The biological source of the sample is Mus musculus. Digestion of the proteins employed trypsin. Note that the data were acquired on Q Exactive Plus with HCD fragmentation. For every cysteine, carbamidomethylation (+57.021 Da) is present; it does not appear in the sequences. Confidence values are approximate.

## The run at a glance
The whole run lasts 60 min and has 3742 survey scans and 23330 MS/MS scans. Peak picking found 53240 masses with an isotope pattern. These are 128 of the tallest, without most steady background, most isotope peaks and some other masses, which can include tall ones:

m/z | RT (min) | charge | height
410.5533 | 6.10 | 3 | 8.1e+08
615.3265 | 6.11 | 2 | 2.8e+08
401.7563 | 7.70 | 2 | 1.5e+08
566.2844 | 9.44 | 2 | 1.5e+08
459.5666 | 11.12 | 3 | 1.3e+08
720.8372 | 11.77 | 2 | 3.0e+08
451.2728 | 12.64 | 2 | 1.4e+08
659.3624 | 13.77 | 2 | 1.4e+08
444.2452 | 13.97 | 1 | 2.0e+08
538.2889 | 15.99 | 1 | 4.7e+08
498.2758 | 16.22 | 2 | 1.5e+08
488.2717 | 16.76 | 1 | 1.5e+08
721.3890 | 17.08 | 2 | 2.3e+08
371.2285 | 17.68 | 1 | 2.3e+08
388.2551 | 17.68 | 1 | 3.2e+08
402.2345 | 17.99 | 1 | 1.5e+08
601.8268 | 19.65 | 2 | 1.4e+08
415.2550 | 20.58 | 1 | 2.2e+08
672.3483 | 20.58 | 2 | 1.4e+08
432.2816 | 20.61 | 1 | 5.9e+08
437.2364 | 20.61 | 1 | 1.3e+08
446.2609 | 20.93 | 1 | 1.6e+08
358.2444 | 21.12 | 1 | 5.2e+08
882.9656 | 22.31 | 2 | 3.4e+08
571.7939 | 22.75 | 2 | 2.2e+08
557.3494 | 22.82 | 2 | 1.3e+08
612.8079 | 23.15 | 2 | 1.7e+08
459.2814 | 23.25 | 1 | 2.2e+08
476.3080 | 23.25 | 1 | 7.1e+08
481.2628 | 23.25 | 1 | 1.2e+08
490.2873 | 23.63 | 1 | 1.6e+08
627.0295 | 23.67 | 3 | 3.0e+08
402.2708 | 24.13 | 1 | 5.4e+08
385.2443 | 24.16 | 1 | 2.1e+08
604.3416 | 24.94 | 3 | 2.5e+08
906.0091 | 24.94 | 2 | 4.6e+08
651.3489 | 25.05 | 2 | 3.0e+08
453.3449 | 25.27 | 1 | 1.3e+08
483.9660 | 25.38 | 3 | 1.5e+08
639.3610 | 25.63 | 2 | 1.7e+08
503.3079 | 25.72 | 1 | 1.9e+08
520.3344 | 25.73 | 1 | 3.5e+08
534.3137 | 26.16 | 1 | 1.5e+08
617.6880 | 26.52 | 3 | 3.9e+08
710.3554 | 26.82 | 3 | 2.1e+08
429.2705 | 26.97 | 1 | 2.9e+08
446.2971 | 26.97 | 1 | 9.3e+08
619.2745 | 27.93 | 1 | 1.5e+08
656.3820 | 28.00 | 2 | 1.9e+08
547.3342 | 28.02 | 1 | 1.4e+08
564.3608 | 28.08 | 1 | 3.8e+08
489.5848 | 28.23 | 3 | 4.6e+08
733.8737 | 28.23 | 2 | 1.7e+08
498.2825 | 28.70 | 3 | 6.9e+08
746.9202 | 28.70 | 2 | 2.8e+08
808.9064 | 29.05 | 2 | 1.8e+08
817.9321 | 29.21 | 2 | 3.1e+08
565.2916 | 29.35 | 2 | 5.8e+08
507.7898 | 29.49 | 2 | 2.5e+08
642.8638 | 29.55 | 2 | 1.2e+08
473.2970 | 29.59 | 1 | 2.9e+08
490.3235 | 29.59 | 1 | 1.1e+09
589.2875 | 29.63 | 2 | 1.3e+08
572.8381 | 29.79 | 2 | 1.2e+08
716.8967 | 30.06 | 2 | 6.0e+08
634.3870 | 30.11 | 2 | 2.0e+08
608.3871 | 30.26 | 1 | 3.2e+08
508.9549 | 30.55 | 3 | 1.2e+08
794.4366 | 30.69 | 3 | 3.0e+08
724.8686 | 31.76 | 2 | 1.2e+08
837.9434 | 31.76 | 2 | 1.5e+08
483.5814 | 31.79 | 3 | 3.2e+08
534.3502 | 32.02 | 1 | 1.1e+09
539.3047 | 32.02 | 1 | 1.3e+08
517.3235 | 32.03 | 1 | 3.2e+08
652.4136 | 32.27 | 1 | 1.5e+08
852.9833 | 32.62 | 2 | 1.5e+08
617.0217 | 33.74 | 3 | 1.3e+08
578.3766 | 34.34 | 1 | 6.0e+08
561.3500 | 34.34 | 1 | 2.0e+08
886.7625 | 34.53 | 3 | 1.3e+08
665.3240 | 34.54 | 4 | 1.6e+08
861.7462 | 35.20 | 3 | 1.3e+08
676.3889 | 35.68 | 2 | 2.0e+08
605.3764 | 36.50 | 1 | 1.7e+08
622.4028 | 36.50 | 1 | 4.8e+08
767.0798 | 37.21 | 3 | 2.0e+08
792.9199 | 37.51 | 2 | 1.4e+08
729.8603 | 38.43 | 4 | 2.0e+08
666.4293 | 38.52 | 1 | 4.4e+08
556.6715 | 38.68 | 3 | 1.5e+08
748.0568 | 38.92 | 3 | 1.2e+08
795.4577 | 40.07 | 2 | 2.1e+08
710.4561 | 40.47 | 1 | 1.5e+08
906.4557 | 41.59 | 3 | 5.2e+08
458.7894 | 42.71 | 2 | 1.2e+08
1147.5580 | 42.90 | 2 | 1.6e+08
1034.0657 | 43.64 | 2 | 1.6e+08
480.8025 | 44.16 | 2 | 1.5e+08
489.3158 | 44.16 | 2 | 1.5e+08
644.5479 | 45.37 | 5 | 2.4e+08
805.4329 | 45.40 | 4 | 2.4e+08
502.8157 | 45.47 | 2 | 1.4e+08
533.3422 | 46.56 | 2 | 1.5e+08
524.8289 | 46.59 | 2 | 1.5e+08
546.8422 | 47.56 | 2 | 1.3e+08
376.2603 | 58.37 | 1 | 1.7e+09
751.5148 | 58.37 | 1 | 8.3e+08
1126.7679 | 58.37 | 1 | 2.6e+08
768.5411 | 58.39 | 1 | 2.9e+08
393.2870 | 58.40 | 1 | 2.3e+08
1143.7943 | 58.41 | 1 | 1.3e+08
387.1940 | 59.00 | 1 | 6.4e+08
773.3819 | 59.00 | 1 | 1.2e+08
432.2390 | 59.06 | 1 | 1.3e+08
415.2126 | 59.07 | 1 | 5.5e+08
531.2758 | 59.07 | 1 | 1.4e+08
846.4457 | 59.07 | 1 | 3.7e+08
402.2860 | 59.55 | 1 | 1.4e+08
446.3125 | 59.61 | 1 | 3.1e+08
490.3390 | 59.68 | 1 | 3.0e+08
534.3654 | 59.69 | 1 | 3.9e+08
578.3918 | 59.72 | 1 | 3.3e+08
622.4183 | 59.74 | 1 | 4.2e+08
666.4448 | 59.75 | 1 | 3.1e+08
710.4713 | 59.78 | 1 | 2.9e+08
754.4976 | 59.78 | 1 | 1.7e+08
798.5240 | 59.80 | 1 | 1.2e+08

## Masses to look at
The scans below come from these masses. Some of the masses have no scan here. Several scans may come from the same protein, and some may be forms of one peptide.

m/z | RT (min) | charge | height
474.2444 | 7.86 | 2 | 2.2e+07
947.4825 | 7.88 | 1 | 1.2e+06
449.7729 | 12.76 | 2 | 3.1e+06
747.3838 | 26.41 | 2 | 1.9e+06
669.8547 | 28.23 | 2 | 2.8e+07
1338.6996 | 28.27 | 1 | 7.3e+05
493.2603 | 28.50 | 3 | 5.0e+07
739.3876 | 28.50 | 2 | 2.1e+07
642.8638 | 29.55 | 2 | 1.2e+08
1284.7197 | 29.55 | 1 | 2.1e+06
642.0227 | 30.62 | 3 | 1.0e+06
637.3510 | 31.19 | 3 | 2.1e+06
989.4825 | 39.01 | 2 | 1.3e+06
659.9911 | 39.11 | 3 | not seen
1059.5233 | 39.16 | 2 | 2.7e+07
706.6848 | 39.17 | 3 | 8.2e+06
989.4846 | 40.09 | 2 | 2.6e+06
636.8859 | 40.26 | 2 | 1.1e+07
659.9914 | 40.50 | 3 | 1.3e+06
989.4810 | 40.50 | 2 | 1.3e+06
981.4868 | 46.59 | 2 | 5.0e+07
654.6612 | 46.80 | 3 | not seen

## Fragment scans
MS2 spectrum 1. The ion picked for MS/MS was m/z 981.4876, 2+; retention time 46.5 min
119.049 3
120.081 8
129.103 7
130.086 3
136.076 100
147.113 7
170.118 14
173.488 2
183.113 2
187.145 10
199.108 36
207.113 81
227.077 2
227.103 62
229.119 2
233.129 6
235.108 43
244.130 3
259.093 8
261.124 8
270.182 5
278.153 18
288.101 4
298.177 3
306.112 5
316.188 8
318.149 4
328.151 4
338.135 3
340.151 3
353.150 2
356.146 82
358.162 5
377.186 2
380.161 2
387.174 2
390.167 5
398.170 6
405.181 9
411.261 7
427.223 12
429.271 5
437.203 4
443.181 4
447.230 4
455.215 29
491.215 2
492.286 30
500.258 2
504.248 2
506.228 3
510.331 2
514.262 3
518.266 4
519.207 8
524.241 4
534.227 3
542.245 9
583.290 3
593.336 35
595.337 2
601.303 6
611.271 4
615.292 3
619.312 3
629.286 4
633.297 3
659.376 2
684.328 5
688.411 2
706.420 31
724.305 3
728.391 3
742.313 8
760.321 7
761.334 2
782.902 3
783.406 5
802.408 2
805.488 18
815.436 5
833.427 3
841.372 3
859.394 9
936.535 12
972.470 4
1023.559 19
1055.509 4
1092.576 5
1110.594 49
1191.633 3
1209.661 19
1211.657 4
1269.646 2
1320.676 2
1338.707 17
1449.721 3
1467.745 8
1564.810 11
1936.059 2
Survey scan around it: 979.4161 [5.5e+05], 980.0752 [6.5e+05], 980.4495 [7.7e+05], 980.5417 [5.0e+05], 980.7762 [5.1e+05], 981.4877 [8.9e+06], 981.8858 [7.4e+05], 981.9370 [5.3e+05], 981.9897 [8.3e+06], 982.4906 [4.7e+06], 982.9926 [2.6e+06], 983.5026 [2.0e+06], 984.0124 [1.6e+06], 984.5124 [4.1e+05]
Ion assignments: y1 +K 147.113; y2 +M 278.153; y3 +K(hib) 492.286; y4 +T 593.336; y5 +L 706.420; y6 +V 805.488; y7 +M 936.535; y8 +S 1023.559; y9 +S 1110.594; y10 +V 1209.661; y11 +E 1338.707; y12 +E 1467.745; y13 +P 1564.810; y13^2+ 782.902; b2 +SF 235.108; b3 +Y 398.170; y1-H2O 129.103; y1-NH3 130.086; y2-NH3 261.124; y5-H2O 688.411; y9-H2O 1092.576; y12-H2O 1449.721; b3-H2O 380.161; a2 207.113; p-H2O^2+ 972.470; PE-CO internal 199.108; PE internal 227.103; EV internal 229.119; EE internal 259.093; SSM-H2O internal 288.101; TK(hib)-H2O internal 298.177; SSM internal 306.112; TK(hib) internal 316.188; SMV internal 318.149; PEE-H2O internal 338.135; EEV-H2O internal 340.151; PEE internal 356.146; EEV internal 358.162; YPE internal 390.167; VSSM internal 405.181; LTK(hib)-H2O internal 411.261; LTK(hib) internal 429.271; TK(hib)M internal 447.230; PEEV internal 455.215; YPEE internal 519.207; PEEVS internal 542.245; imm. F 120.081; imm. Y 136.076; y13^2+ 13C 783.406
Likeliest peptide: SFYPEEVSSMVLTK(hib)MK
Confidence: 0.90

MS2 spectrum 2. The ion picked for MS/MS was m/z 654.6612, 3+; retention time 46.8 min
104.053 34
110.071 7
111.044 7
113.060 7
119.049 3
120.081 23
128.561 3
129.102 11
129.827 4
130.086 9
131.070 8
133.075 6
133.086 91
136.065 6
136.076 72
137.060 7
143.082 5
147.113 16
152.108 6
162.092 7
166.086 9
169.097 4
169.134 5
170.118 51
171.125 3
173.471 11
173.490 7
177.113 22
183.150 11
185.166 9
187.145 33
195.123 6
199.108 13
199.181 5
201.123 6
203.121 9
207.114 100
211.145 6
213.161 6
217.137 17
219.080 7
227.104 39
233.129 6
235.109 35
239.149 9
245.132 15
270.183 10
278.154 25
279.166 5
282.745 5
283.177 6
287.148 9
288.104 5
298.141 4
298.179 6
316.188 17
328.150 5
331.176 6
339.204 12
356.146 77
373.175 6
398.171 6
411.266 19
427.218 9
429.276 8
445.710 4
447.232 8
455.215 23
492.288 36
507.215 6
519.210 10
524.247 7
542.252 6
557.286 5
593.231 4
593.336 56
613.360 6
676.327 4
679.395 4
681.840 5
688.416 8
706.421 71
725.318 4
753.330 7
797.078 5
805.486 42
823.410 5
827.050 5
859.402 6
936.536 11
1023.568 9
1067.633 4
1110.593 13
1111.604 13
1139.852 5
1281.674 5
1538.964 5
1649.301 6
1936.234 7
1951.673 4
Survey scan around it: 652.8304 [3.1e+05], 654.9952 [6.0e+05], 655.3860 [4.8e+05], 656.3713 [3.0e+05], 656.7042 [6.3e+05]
Same neutral mass as scan 1, in a different charge state and at about the same time. The peaks in common include that scan's y2, y3, y4, y5, y6, y7, y8 and y9.
Ion assignments: y1 +K 147.113; y2 +M 278.154; y3 +K(hib) 492.288; y4 +T 593.336; y5 +L 706.421; y6 +V 805.486; y7 +M 936.536; y8 +S 1023.568; y9 +S 1110.593; b2 +SF 235.109; b3 +Y 398.171; y1-H2O 129.102; y1-NH3 130.086; y5-H2O 688.416; a2 207.114; PEE internal 356.146; LTK(hib) internal 429.276; TK(hib)M internal 447.232; PEEV internal 455.215; YPEE internal 519.210; imm. M 104.053; imm. F 120.081; imm. Y 136.076; y9 13C 1111.604
Likeliest peptide: SFYPEEVSSMVLTK(hib)MK
Confidence: 0.90

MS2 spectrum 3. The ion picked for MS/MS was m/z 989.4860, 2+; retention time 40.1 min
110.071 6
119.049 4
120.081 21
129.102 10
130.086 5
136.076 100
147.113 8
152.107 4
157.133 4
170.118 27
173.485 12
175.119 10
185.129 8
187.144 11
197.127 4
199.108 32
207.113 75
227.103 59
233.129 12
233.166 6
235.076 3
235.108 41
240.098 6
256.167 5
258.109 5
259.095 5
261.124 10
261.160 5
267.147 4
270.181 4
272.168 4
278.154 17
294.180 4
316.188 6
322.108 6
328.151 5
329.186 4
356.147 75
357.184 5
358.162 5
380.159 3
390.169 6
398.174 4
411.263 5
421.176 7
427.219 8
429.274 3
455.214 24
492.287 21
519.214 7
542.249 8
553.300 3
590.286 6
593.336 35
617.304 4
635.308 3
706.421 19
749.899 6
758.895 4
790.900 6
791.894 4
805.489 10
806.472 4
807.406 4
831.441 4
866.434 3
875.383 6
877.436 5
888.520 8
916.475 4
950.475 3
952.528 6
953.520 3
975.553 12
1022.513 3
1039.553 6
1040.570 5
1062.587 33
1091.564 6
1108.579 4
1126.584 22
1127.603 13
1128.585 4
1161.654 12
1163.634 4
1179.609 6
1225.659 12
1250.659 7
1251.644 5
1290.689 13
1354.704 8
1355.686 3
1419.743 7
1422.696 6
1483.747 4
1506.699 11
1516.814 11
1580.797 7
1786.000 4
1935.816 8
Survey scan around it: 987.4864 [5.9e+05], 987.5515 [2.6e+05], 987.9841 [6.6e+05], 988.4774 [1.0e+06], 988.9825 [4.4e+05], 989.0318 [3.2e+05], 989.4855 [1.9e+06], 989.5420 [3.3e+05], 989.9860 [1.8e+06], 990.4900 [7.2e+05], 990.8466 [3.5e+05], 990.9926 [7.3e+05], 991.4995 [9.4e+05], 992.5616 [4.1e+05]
Against scan 2, this peptide measures about 16.00 Da heavier. Shared peaks include that scan's b2, b3, y1, y2, y3, y4, y5 and y6. Moved by the same mass: that scan's y7 to 952.528, y8 to 1039.553, y9 to 1126.584.
Ion assignments: y1 +K 147.113; y2 +M 278.154; y3 +K(hib) 492.287; y4 +T 593.336; y5 +L 706.421; y6 +V 805.489; y7 +M(ox) 952.528; y8 +S 1039.553; y9 +S 1126.584; y10 +V 1225.659; y11 +E 1354.704; y12 +E 1483.747; y13 +P 1580.797; y13^2+ 790.900; b2 +SF 235.108; b3 +Y 398.174; y1-H2O 129.102; y1-NH3 130.086; y2-NH3 261.124; y7-CH4SO 888.520; y8-CH4SO 975.553; y9-CH4SO 1062.587; y9-H2O 1108.579; y10-CH4SO 1161.654; y12-CH4SO 1419.743; b3-H2O 380.159; a2 207.113; SSM(ox) internal 322.108; PEE internal 356.147; EEV internal 358.162; YPE internal 390.169; LTK(hib)-H2O internal 411.263; VSSM(ox) internal 421.176; LTK(hib) internal 429.274; PEEV internal 455.214; YPEE internal 519.214; PEEVS internal 542.249; imm. F 120.081; imm. Y 136.076
Likeliest peptide: SFYPEEVSSM(ox)VLTK(hib)MK
Confidence: 0.90

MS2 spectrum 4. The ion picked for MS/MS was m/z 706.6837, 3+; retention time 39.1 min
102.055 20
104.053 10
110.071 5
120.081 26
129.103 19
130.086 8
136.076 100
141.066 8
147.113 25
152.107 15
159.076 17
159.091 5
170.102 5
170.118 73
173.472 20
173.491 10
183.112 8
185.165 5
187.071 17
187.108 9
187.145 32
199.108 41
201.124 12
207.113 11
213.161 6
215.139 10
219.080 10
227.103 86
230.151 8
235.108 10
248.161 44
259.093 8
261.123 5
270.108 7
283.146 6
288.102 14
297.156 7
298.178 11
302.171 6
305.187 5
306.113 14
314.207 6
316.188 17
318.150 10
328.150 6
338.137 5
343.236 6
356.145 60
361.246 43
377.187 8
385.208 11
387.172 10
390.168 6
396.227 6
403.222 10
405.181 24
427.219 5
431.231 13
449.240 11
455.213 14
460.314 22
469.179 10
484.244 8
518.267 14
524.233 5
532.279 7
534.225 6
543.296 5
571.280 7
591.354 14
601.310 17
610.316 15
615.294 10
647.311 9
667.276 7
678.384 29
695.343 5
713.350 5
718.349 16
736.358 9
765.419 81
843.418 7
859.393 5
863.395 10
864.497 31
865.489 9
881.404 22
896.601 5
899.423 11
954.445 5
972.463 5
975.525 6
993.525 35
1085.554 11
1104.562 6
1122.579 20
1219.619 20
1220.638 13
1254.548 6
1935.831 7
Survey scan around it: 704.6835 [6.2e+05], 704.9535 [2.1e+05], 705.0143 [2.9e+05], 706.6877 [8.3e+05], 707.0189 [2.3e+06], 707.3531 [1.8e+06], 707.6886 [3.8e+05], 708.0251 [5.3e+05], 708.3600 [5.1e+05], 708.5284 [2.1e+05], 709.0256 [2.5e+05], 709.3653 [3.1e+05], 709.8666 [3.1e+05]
Ion assignments: y1 +K 147.113; y2 +T 248.161; y3 +L 361.246; y4 +V 460.314; y5 +M 591.354; y6 +S 678.384; y7 +S 765.419; y8 +V 864.497; y9 +E 993.525; y10 +E 1122.579; y11 +P 1219.619; y11^2+ 610.316; b2 +GE 187.071; b6 736.358; b7 +Y 899.423; b10 +PEE 1254.548; y1-H2O 129.103; y1-NH3 130.086; y2-H2O 230.151; y3-H2O 343.236; y9-H2O 975.525; y10-H2O 1104.562; y11-H2O^2+ 601.310; b3-H2O 270.108; b4-H2O 484.244; b5-H2O 571.280; b6-H2O 718.349; b7-H2O 881.404; a2 159.076; VL-CO internal 185.165; VS internal 187.108; LT-CO internal 187.145; PE-CO internal 199.108; SF-CO internal 207.113; VL internal 213.161; LT internal 215.139; SM internal 219.080; PE internal 227.103; SF internal 235.108; EE internal 259.093; YP internal 261.123; SSM-H2O internal 288.102; TK(hib)-H2O internal 298.178; K(hib)S internal 302.171; SSM internal 306.113; VLT internal 314.207; TK(hib) internal 316.188; SMV internal 318.150; PEE-H2O internal 338.137; PEE internal 356.145; TK(hib)S-H2O internal 385.208; YPE internal 390.168; TK(hib)S internal 403.222; VSSM internal 405.181; SMVL internal 431.231; K(hib)SF internal 449.240; PEEV internal 455.213; imm. E 102.055; imm. M 104.053; imm. F 120.081; imm. Y 136.076
Likeliest peptide: GETK(hib)SFYPEEVSSMVLTK
Confidence: 0.90

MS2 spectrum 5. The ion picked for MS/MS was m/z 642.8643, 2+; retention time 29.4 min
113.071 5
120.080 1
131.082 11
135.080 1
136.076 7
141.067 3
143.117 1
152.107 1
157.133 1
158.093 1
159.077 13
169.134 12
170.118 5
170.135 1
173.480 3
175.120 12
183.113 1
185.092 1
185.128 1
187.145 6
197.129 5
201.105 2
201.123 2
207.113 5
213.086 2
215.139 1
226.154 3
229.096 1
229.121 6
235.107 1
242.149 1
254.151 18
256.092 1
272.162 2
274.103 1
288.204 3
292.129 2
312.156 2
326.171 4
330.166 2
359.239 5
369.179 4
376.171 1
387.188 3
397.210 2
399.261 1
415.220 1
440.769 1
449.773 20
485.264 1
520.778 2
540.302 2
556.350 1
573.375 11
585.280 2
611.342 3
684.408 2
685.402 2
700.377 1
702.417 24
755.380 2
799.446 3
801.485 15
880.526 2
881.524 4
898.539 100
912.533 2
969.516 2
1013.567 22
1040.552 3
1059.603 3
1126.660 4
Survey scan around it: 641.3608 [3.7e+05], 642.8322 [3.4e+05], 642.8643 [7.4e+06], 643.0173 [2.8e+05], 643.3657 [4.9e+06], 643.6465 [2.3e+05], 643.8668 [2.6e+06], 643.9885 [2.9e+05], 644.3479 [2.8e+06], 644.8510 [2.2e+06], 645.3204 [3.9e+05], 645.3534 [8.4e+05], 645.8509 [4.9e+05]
Ion assignments: y1 +R 175.120; y2 +L 288.204; y3 +A 359.239; y4 +K(hib) 573.375; y5 +E 702.417; y6 +V 801.485; y7 +P 898.539; y7^2+ 449.773; y8 +D 1013.567; y9 +L 1126.660; b2 +GT 159.077; b3 +L 272.162; b4 +D 387.188; y1-NH3 158.093; y4-NH3 556.350; y5-H2O 684.408; y7-H2O 880.526; y7-H2O^2+ 440.769; b2-H2O 141.067; b3-H2O 254.151; b4-H2O 369.179; a2 131.082; AL-CO internal 157.133; PV-CO internal 169.134; DP-CO internal 185.092; AL internal 185.128; TL-CO internal 187.145; PV internal 197.129; LD-CO internal 201.123; DP internal 213.086; TL internal 215.139; LD internal 229.121; DPV internal 312.156; LDP internal 326.171; TLD internal 330.166; EK(hib)A-H2O internal 397.210; K(hib)AL internal 399.261; EK(hib)A internal 415.220; PVEK(hib) internal 540.302; PVEK(hib)A internal 611.342
Likeliest peptide: GTLDPVEK(hib)ALR
Confidence: 0.90

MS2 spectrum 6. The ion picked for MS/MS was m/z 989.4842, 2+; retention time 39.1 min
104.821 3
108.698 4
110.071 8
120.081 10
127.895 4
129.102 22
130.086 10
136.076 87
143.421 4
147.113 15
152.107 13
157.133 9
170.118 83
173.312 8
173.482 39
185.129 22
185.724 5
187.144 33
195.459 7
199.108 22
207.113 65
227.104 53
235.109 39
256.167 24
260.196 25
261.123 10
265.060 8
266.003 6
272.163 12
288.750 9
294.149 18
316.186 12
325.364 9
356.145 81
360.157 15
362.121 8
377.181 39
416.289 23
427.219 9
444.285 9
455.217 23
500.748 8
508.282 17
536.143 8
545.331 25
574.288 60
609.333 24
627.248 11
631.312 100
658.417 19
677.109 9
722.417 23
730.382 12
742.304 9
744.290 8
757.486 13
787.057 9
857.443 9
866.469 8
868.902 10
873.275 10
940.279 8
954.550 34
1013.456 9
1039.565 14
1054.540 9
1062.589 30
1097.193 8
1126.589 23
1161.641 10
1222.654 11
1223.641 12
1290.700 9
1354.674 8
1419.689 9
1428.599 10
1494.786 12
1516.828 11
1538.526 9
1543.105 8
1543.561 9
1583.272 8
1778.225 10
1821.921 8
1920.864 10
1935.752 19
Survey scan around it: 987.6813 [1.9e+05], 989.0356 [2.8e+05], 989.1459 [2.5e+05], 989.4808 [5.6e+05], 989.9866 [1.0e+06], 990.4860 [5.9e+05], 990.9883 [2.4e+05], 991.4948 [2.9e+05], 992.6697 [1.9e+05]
Same precursor as scan 3. A modification may sit on another residue here, which would move the fragments between the two sites. Shared peaks include scan 3's b2, y1, y8 and y9.
Ion assignments: y1 +K 147.113; y2 +M(ox) 294.149; y3 +K(hib) 508.282; y4 +T 609.333; y5 +L 722.417; y8 +SMV 1039.565; y9 +S 1126.589; b2 +SF 235.109; y1-H2O 129.102; y1-NH3 130.086; y3-CH4SO 444.285; y4-CH4SO 545.331; y5-CH4SO 658.417; y6-CH4SO 757.486; y9-CH4SO 1062.589; y11-CH4SO 1290.700; a2 207.113; PEE internal 356.145; PEEV internal 455.217; imm. F 120.081; imm. Y 136.076
Likeliest peptide: SFYPEEVSSMVLTK(hib)M(ox)K
Confidence: 0.75

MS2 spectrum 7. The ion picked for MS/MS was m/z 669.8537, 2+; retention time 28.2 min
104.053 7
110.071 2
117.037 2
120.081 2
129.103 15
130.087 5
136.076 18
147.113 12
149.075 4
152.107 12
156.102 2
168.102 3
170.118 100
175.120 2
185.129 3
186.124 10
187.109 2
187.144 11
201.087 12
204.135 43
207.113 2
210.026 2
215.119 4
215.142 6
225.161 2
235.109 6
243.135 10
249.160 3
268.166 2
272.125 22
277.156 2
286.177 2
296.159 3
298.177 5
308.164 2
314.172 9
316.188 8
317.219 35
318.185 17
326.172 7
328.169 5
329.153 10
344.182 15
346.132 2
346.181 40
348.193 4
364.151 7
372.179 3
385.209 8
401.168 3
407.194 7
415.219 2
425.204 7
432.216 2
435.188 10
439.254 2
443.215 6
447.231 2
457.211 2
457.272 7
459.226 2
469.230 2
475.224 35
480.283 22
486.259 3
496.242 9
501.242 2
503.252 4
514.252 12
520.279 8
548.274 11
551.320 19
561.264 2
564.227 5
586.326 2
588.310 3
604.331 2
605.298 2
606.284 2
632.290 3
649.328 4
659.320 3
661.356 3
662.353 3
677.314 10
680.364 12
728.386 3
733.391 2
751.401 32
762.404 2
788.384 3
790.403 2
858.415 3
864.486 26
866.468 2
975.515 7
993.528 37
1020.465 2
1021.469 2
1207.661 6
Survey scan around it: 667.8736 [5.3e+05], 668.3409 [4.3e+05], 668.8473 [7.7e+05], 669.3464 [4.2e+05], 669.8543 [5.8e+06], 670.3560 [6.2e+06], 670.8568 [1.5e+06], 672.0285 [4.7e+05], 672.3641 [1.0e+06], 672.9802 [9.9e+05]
Ion assignments: y1 +K 147.113; y2 +G 204.135; y3 +L 317.219; y4 +Y 480.283; y5 +A 551.320; y6 +E 680.364; y7 +A 751.401; y8 +I 864.486; y9 +E 993.528; y10 +K(hib) 1207.661; y10^2+ 604.331; b2 +MK(hib) 346.181; b3 +E 475.224; b4 +I 588.310; b6 +AE 788.384; y1-H2O 129.103; y1-NH3 130.087; y2-H2O 186.124; y2-NH3 187.109; y6-H2O 662.353; y7-H2O 733.391; y9-H2O 975.515; b2-H2O 328.169; b2-NH3 329.153; b3-H2O 457.211; a2 318.185; a3 447.231; IA internal 185.129; AE internal 201.087; AY-CO internal 207.113; EI-CO internal 215.142; AY internal 235.109; EI internal 243.135; YL-CO internal 249.160; AEA internal 272.125; YL internal 277.156; EIA-H2O internal 296.159; EIA internal 314.172; K(hib)E-CO internal 316.188; K(hib)E-H2O internal 326.172; K(hib)E internal 344.182; AYL internal 348.193; EAY internal 364.151; IAEA internal 385.209; AEAY internal 435.188; EIAE internal 443.215; imm. M 104.053; imm. Y 136.076
Likeliest peptide: MK(hib)EIAEAYLGK
Confidence: 0.90

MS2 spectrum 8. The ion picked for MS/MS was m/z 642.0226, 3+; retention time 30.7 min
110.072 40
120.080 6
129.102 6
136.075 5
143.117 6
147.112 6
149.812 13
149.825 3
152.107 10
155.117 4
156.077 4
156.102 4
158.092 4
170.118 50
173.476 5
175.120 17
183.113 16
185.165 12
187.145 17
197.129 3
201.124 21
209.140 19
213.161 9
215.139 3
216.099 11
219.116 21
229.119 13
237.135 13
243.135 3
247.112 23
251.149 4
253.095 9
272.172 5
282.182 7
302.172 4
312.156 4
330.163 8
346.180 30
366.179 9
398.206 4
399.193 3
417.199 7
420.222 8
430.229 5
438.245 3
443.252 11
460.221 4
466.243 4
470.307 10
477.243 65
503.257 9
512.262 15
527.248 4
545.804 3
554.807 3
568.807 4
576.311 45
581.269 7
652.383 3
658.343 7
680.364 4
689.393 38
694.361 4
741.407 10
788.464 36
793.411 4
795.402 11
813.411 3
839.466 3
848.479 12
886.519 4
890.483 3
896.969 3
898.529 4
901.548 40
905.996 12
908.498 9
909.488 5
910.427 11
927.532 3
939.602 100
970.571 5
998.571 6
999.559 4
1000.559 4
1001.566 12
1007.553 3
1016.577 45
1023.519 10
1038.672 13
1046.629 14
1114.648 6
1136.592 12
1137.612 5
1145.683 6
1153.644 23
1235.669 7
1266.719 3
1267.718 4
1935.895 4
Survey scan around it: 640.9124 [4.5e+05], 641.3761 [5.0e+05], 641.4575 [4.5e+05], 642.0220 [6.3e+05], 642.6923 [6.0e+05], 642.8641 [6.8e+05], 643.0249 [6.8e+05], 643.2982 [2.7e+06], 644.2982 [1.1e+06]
Ion assignments: y1 +R 175.120; y4 +GST 420.222; y5 +G 477.243; y6 +V 576.311; y7 +L 689.393; y8 +V 788.464; y9 +I 901.548; y10 +D 1016.577; y11 +H 1153.644; y12 +I 1266.719; y14^2+ +SQ 741.407; y15^2+ +K(hib) 848.479; y16^2+ +D 905.996; b2 +LD 229.119; b3 +K(hib) 443.252; b5 +SQ 658.343; b7 +IH 908.498; b8 +D 1023.519; b8^2+ 512.262; b9 +I 1136.592; b9^2+ 568.807; b10 +V 1235.669; y1-NH3 158.092; y5-NH3 460.221; y10-H2O 998.571; y10-NH3 999.559; y15-H2O^2+ 839.466; b7-H2O 890.483; b8-H2O^2+ 503.257; a2 201.124; IV-CO internal 185.165; IV internal 213.161; SQ internal 216.099; IH internal 251.149; HD internal 253.095; K(hib)S internal 302.172; IHD internal 366.179; DK(hib)S internal 417.199; K(hib)SQ internal 430.229; SQIH internal 466.243; imm. H 110.072; y10-NH3 13C 1000.559; y12 13C 1267.718
Likeliest peptide: LDK(hib)SQIHDIVLVGGSTR
Confidence: 0.90

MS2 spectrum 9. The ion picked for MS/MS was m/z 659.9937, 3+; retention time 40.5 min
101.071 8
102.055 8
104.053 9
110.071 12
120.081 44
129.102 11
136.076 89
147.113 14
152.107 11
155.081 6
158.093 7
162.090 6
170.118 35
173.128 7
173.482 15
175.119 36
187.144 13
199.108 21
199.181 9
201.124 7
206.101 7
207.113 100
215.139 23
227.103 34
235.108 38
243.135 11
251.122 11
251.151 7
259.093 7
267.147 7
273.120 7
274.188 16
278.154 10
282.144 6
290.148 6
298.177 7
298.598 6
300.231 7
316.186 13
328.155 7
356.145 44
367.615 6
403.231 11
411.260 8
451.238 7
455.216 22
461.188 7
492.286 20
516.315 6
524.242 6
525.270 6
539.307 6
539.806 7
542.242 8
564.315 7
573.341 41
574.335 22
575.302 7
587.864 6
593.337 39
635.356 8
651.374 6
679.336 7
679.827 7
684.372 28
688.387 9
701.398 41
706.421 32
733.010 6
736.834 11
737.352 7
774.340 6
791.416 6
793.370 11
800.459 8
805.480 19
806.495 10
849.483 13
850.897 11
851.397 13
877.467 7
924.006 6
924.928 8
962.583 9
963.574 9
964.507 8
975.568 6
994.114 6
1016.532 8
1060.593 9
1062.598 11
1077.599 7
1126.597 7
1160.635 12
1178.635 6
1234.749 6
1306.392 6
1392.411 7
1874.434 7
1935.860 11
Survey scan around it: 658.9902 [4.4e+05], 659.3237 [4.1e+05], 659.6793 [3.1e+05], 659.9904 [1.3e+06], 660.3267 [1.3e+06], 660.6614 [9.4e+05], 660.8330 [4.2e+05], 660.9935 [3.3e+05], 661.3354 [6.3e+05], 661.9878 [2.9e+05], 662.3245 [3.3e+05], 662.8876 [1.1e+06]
The same neutral mass as scan 3, at another charge and at about the same time. Recurring here: that scan's b2, y1, y2, y3, y4, y5, y6 and y9.
Ion assignments: y1 +K 147.113; y2 +M 278.154; y3 +K(hib) 492.286; y4 +T 593.337; y5 +L 706.421; y6 +V 805.480; y9 +SSM(ox) 1126.597; b2 +SF 235.108; b14^2+ 850.897; y1-H2O 129.102; a2 207.113; PEE internal 356.145; PEEV internal 455.216; imm. E 102.055; imm. M 104.053; imm. F 120.081; imm. Y 136.076; b14^2+ 13C 851.397
Likeliest peptide: SFYPEEVSSM(ox)VLTK(hib)MK
Confidence: 0.90

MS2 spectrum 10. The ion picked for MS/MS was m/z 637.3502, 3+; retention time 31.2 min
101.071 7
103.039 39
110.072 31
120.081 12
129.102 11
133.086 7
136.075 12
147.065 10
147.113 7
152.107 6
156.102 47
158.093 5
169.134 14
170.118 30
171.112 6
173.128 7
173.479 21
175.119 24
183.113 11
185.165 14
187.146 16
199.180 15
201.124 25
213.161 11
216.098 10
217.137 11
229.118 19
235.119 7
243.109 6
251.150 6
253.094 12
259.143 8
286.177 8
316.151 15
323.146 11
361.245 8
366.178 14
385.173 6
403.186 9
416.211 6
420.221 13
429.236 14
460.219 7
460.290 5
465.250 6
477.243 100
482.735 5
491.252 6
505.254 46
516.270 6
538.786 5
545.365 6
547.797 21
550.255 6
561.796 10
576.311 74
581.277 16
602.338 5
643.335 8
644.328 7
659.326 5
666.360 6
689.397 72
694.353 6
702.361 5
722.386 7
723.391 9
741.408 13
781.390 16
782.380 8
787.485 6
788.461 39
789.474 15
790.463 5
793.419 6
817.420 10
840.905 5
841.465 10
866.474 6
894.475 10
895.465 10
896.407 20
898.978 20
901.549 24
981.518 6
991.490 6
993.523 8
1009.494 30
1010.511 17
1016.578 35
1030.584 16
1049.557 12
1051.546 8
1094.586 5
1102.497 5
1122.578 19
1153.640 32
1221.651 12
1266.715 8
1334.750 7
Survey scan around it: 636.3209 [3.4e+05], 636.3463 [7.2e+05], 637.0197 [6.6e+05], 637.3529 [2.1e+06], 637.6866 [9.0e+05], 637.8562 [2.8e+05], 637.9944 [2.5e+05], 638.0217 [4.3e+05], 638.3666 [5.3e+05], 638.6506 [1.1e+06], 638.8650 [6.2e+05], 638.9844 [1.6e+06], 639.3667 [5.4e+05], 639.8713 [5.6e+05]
Compared with scan 8, the neutral mass is about 14.02 Da lighter. Recurring here: scan 8's y6, y7, y8, y9, y10, y11, y12 and y14^2+. Moved by the same mass, divided by the ion's charge: scan 8's b3 to 429.236, b5 to 644.328, b7 to 894.475, b8 to 1009.494, b8^2+ to 505.254.
Ion assignments: y1 +R 175.119; y4 +GST 420.221; y5 +G 477.243; y6 +V 576.311; y7 +L 689.397; y8 +V 788.461; y9 +I 901.549; y10 +D 1016.578; y11 +H 1153.640; y12 +I 1266.715; y14^2+ +SQ 741.408; y15^2+ +K(lac) 841.465; y16^2+ +D 898.978; b2 +LD 229.118; b3 +K(lac) 429.236; b4 +S 516.270; b5 +Q 644.328; b7 +IH 894.475; b8 +D 1009.494; b8^2+ 505.254; b9 +I 1122.578; b9^2+ 561.796; b10 +V 1221.651; b11 +L 1334.750; y1-NH3 158.093; y2-NH3 259.143; y5-NH3 460.219; b8-H2O 991.490; a2 201.124; a7 866.474; a9 1094.586; IV-CO internal 185.165; IV internal 213.161; SQ internal 216.098; IH internal 251.150; HD internal 253.094; DK(lac) internal 316.151; IHD internal 366.178; DK(lac)S-H2O internal 385.173; DK(lac)S internal 403.186; HDIV internal 465.250; imm. Q 101.071; imm. H 110.072
Likeliest peptide: LDK(lac)SQIHDIVLVGGSTR
Confidence: 0.90

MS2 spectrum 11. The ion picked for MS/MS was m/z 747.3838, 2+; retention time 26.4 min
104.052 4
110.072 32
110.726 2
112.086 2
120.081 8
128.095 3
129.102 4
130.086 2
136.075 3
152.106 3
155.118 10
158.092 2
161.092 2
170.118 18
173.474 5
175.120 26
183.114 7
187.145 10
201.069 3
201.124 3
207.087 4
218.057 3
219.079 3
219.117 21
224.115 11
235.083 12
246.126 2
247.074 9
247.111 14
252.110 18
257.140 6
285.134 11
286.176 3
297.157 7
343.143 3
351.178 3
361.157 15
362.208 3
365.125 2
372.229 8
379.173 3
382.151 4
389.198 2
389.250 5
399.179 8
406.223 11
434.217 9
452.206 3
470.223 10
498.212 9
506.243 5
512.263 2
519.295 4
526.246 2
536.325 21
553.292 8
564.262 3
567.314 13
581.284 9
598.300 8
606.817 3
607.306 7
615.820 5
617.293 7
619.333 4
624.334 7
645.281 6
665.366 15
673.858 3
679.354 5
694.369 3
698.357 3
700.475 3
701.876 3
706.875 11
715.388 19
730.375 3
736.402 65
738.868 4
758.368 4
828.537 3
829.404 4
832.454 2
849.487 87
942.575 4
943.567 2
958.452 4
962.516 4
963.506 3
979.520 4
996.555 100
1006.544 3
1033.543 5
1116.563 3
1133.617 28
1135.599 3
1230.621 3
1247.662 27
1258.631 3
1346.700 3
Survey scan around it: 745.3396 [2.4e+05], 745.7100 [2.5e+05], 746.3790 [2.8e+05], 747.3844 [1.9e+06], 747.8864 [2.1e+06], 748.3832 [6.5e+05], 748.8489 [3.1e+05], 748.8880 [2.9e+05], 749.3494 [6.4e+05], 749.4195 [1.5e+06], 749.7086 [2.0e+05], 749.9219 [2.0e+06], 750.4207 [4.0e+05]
Ion assignments: y1 +R 175.120; y2 +K(hib) 389.250; y3 +F 536.325; y4 +E 665.366; y5 +A 736.402; y6 +I 849.487; y7 +F 996.555; y8 +H 1133.617; y8^2+ 567.314; y9 +N 1247.662; y9^2+ 624.334; y10^2+ +V 673.858; b2 +M(ox)V 247.111; b3 +N 361.157; b4 +H 498.212; b5 +F 645.281; b6 +I 758.368; b7 +A 829.404; b8 +E 958.452; y1-NH3 158.092; y2-NH3 372.229; y3-NH3 519.295; y6-NH3 832.454; y7-NH3 979.520; y9-NH3 1230.621; y9-NH3^2+ 615.820; b2-CH4SO 183.114; b3-CH4SO 297.157; b3-H2O 343.143; b4-CH4SO 434.217; b5-CH4SO 581.284; b6-CH4SO 694.369; a2 219.117; a4 470.223; a5 617.293; a6 730.375; p-CH4SO^2+ 715.388; p-NH3^2+ 738.868; NH-CO internal 224.115; NH internal 252.110; HF-CO internal 257.140; HF internal 285.134; VNH internal 351.178; FK(hib) internal 362.208; NHF internal 399.179; NHFI internal 512.263; imm. M 104.052; imm. H 110.072; imm. R-NH3 112.086; imm. F 120.081
Likeliest peptide: M(ox)VNHFIAEFK(hib)R
Confidence: 0.90

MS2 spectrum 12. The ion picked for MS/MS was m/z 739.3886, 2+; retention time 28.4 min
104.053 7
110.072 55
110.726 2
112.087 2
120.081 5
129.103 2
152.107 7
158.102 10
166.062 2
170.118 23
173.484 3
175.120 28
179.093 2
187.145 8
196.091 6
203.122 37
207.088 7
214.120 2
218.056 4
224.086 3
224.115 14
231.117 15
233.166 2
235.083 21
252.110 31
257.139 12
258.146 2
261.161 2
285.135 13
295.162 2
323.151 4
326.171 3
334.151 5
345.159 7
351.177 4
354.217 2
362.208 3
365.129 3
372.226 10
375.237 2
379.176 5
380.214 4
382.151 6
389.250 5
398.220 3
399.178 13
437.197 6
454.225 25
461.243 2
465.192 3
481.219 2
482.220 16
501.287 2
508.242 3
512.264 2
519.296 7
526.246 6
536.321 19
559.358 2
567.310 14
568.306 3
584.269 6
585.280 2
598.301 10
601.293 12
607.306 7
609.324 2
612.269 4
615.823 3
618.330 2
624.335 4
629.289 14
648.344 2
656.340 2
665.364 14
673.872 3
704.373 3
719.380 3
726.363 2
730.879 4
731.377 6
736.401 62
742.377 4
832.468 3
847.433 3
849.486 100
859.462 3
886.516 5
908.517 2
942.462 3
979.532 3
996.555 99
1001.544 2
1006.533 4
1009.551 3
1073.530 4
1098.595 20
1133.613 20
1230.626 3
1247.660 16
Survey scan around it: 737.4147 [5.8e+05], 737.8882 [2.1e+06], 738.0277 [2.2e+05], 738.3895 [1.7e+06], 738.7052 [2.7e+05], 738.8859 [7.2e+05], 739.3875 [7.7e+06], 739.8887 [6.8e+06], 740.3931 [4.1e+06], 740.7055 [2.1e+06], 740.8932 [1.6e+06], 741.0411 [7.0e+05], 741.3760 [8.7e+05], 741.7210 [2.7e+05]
Relative to scan 11, this peptide measures about 15.99 Da lighter. The peaks in common include scan 11's y5, y6, y7, y8, y8^2+, y9, y9^2+ and y10^2+. Moved by the same mass: scan 11's b2 to 231.117, b3 to 345.159, b4 to 482.220, b5 to 629.289, b6 to 742.377.
Ion assignments: y1 +R 175.120; y2 +K(hib) 389.250; y3 +F 536.321; y4 +E 665.364; y5 +A 736.401; y6 +I 849.486; y7 +F 996.555; y8 +H 1133.613; y8^2+ 567.310; y9 +N 1247.660; y9^2+ 624.335; y10^2+ +V 673.872; b2 +MV 231.117; b3 +N 345.159; b4 +H 482.220; b5 +F 629.289; b6 +I 742.377; b8 +AE 942.462; y2-NH3 372.226; y3-NH3 519.296; y4-NH3 648.344; y5-NH3 719.380; y6-NH3 832.468; y7-NH3 979.532; y9-NH3 1230.626; y9-NH3^2+ 615.823; b4-NH3 465.192; a2 203.122; a4 454.225; a5 601.293; p-NH3^2+ 730.879; VN internal 214.120; NH-CO internal 224.115; FI-CO internal 233.166; NH internal 252.110; HF-CO internal 257.139; FI internal 261.161; HF internal 285.135; VNH internal 351.177; FK(hib) internal 362.208; HFI internal 398.220; NHF internal 399.178; FIAE internal 461.243; NHFI internal 512.264; imm. M 104.053; imm. H 110.072; imm. R-NH3 112.087; imm. F 120.081; p-NH3^2+ 13C 731.377
Likeliest peptide: MVNHFIAEFK(hib)R
Confidence: 0.90

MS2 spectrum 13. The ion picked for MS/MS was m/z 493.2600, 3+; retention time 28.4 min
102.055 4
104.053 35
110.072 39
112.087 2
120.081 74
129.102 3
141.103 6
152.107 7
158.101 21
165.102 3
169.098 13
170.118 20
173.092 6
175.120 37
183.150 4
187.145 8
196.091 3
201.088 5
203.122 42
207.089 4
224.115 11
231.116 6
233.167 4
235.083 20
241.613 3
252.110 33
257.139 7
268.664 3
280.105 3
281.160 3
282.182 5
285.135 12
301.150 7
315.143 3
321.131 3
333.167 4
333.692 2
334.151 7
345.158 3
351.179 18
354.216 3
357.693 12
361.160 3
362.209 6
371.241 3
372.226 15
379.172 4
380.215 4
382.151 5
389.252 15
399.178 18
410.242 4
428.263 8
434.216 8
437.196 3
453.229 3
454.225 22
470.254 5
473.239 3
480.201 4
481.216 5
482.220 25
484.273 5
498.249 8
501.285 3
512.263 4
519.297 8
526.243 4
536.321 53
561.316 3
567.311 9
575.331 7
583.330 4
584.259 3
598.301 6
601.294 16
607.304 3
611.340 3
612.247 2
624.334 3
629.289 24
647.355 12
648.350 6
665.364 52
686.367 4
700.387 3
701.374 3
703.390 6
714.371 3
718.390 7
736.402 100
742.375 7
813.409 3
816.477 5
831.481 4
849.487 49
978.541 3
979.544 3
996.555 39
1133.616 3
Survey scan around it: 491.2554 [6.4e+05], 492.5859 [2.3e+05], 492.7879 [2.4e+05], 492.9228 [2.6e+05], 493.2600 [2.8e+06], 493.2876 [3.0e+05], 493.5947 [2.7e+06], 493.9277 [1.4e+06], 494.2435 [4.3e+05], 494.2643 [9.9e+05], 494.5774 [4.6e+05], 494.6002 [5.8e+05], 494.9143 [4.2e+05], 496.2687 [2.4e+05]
The same neutral mass as scan 12, at another charge and at about the same time. Recurring here: scan 12's y3, y4, y5, y6, y7, y8, y8^2+ and y9^2+.
Ion assignments: y1 +R 175.120; y2 +K(hib) 389.252; y3 +F 536.321; y3^2+ 268.664; y4 +E 665.364; y5 +A 736.402; y6 +I 849.487; y7 +F 996.555; y8 +H 1133.616; y8^2+ 567.311; y9^2+ +N 624.334; b2 +MV 231.116; b3 +N 345.158; b4 +H 482.220; b4^2+ 241.613; b5 +F 629.289; b6 +I 742.375; b7 +A 813.409; y2-H2O 371.241; y2-NH3 372.226; y3-NH3 519.297; y4-H2O 647.355; y5-H2O 718.390; y6-H2O 831.481; y7-H2O 978.541; a2 203.122; a4 454.225; a5 601.294; AE-CO internal 173.092; AE internal 201.088; NH-CO internal 224.115; NH internal 252.110; HF-CO internal 257.139; HF internal 285.135; VNH internal 351.179; FK(hib) internal 362.209; NHF internal 399.178; VNHF internal 498.249; NHFI internal 512.263; imm. E 102.055; imm. M 104.053; imm. H 110.072; imm. R-NH3 112.087; imm. F 120.081; y7-H2O 13C 979.544
Likeliest peptide: MVNHFIAEFK(hib)R
Confidence: 0.90

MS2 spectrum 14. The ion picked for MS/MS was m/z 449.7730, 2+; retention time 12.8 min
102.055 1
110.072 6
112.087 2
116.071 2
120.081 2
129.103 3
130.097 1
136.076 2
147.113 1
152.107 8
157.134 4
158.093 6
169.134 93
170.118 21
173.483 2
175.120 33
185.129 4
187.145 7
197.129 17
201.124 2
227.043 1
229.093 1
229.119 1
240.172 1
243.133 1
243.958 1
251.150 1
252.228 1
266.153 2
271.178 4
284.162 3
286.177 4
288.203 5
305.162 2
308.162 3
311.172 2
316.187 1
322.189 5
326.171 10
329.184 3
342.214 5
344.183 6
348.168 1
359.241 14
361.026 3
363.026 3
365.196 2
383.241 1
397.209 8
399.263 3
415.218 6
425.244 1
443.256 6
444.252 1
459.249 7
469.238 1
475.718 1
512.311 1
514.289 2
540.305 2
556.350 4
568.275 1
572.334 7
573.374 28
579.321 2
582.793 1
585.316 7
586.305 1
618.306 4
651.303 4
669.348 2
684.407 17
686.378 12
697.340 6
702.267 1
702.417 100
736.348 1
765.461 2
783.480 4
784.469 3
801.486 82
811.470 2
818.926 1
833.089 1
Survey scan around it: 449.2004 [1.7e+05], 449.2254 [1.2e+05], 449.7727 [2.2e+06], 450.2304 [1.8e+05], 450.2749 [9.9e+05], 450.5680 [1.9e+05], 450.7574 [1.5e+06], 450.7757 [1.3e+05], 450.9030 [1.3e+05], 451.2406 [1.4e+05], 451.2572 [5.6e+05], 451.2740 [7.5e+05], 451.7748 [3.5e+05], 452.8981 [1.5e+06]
Relative to scan 5, this peptide measures about 386.18 Da lighter. Recurring here: that scan's y1, y2, y3, y4, y5 and y6.
Ion assignments: y1 +R 175.120; y2 +L 288.203; y3 +A 359.241; y4 +K(hib) 573.374; y5 +E 702.417; y6 +V 801.486; b2 +PV 197.129; b3 +E 326.171; b4 +K(hib) 540.305; y1-NH3 158.093; y2-NH3 271.178; y3-NH3 342.214; y4-NH3 556.350; y5-H2O 684.407; y6-H2O 783.480; b3-H2O 308.162; a2 169.134; a4 512.311; AL-CO internal 157.134; AL internal 185.129; VE-CO internal 201.124; VE internal 229.119; K(hib)A internal 286.177; EK(hib)-CO internal 316.187; EK(hib) internal 344.183; EK(hib)A-H2O internal 397.209; K(hib)AL internal 399.263; EK(hib)A internal 415.218; VEK(hib)A internal 514.289; imm. E 102.055; imm. R-NH3 112.087
Likeliest peptide: PVEK(hib)ALR
Confidence: 0.90

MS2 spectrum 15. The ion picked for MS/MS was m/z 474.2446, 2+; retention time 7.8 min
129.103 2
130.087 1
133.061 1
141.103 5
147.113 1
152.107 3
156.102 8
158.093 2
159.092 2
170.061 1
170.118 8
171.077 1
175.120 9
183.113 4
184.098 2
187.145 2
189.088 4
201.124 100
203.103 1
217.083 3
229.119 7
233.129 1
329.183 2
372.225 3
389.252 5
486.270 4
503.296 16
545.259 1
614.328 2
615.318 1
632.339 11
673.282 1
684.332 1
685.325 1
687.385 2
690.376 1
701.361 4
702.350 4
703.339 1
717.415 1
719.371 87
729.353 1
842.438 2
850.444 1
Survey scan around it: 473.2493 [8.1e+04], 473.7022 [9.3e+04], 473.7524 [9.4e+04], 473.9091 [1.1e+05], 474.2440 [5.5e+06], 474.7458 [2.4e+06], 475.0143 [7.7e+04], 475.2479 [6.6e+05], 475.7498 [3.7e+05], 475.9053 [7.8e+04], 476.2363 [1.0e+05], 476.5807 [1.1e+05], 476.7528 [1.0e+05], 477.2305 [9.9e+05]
Ion assignments: y1 +R 175.120; y2 +K(hib) 389.252; y3 +N 503.296; y4 +E 632.339; y5 +S 719.371; b2 +DI 229.119; y1-NH3 158.093; y2-NH3 372.225; y3-NH3 486.270; y4-H2O 614.328; y4-NH3 615.318; y5-H2O 701.361; y5-NH3 702.350; a2 201.124; SE-CO internal 189.088; SE internal 217.083; NK(hib) internal 329.183; SENK(hib) internal 545.259
Likeliest peptide: DISENK(hib)R
Confidence: 0.90

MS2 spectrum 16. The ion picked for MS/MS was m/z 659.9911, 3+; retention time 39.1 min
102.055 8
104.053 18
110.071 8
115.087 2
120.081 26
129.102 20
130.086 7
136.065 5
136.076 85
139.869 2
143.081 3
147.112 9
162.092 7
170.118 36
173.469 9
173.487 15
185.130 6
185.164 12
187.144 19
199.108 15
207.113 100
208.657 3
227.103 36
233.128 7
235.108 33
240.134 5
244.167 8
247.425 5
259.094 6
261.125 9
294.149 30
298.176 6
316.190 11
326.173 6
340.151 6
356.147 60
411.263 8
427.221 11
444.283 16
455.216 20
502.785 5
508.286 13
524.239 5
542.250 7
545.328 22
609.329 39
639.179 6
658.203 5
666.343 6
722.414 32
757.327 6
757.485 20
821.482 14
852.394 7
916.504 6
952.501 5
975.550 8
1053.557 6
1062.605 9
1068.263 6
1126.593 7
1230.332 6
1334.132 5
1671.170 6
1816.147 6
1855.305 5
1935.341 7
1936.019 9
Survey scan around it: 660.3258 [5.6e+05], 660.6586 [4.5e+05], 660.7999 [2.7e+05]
Same neutral mass as scan 3, in a different charge state. A modification may sit on another residue here, which would move the fragments between the two sites. The peaks in common include that scan's b2, y1 and y9.
Ion assignments: y1 +K 147.112; y2 +M(ox) 294.149; y3 +K(hib) 508.286; y4 +T 609.329; y5 +L 722.414; y6 +V 821.482; y9 +SSM 1126.593; b2 +SF 235.108; y1-H2O 129.102; y1-NH3 130.086; y3-CH4SO 444.283; y4-CH4SO 545.328; y6-CH4SO 757.485; a2 207.113; PE-CO internal 199.108; PE internal 227.103; YP-CO internal 233.128; EE internal 259.094; YP internal 261.125; TK(hib)-H2O internal 298.176; TK(hib) internal 316.190; PEE internal 356.147; PEEV internal 455.216; PEEVS internal 542.250; imm. E 102.055; imm. M 104.053; imm. F 120.081; imm. Y 136.076
Likeliest peptide: SFYPEEVSSMVLTK(hib)M(ox)K
Confidence: 0.90

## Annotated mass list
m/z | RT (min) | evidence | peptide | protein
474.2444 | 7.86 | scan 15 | DISENK(hib)R | Hspa8
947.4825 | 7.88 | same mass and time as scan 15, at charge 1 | DISENK(hib)R | Hspa8
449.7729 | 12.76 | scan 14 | PVEK(hib)ALR | Hspa8 (or a close relative)
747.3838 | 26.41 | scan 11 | M(ox)VNHFIAEFK(hib)R | Hspa8
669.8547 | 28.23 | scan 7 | MK(hib)EIAEAYLGK | Hspa8
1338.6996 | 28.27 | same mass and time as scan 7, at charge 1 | MK(hib)EIAEAYLGK | Hspa8
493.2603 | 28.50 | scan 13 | MVNHFIAEFK(hib)R | Hspa8
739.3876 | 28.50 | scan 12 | MVNHFIAEFK(hib)R | Hspa8
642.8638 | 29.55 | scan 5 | GTLDPVEK(hib)ALR | Hspa8
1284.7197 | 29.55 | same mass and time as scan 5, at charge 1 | GTLDPVEK(hib)ALR | Hspa8
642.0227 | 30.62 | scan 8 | LDK(hib)SQIHDIVLVGGSTR | Hspa8
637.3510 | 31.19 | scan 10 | LDK(lac)SQIHDIVLVGGSTR | Hspa8
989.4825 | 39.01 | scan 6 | SFYPEEVSSMVLTK(hib)M(ox)K (uncertain) | Hspa8, if the peptide is right
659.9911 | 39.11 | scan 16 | SFYPEEVSSMVLTK(hib)M(ox)K | Hspa8
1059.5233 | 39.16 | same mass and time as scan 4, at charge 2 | GETK(hib)SFYPEEVSSMVLTK | Hspa8
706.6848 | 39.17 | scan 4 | GETK(hib)SFYPEEVSSMVLTK | Hspa8
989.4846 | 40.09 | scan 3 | SFYPEEVSSM(ox)VLTK(hib)MK | Hspa8
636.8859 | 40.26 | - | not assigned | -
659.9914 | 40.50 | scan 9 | SFYPEEVSSM(ox)VLTK(hib)MK | Hspa8
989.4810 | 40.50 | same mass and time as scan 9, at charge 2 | SFYPEEVSSM(ox)VLTK(hib)MK | Hspa8
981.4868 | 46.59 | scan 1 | SFYPEEVSSMVLTK(hib)MK | Hspa8
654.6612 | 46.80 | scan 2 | SFYPEEVSSMVLTK(hib)MK | Hspa8

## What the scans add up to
- Scans 1, 2, 3, 4, 5, 7, 8, 9, 10, 11, 12, 13, 14, 15 and 16: 8 peptides of Heat shock cognate 71 kDa protein (Hspa8, P63017). These scans cover residues 109-137, 237-247, 252-258, 312-322 and 326-342 of its 646 residues. 1 of the peptides could also come from a close relative. Scan 6 may belong here too.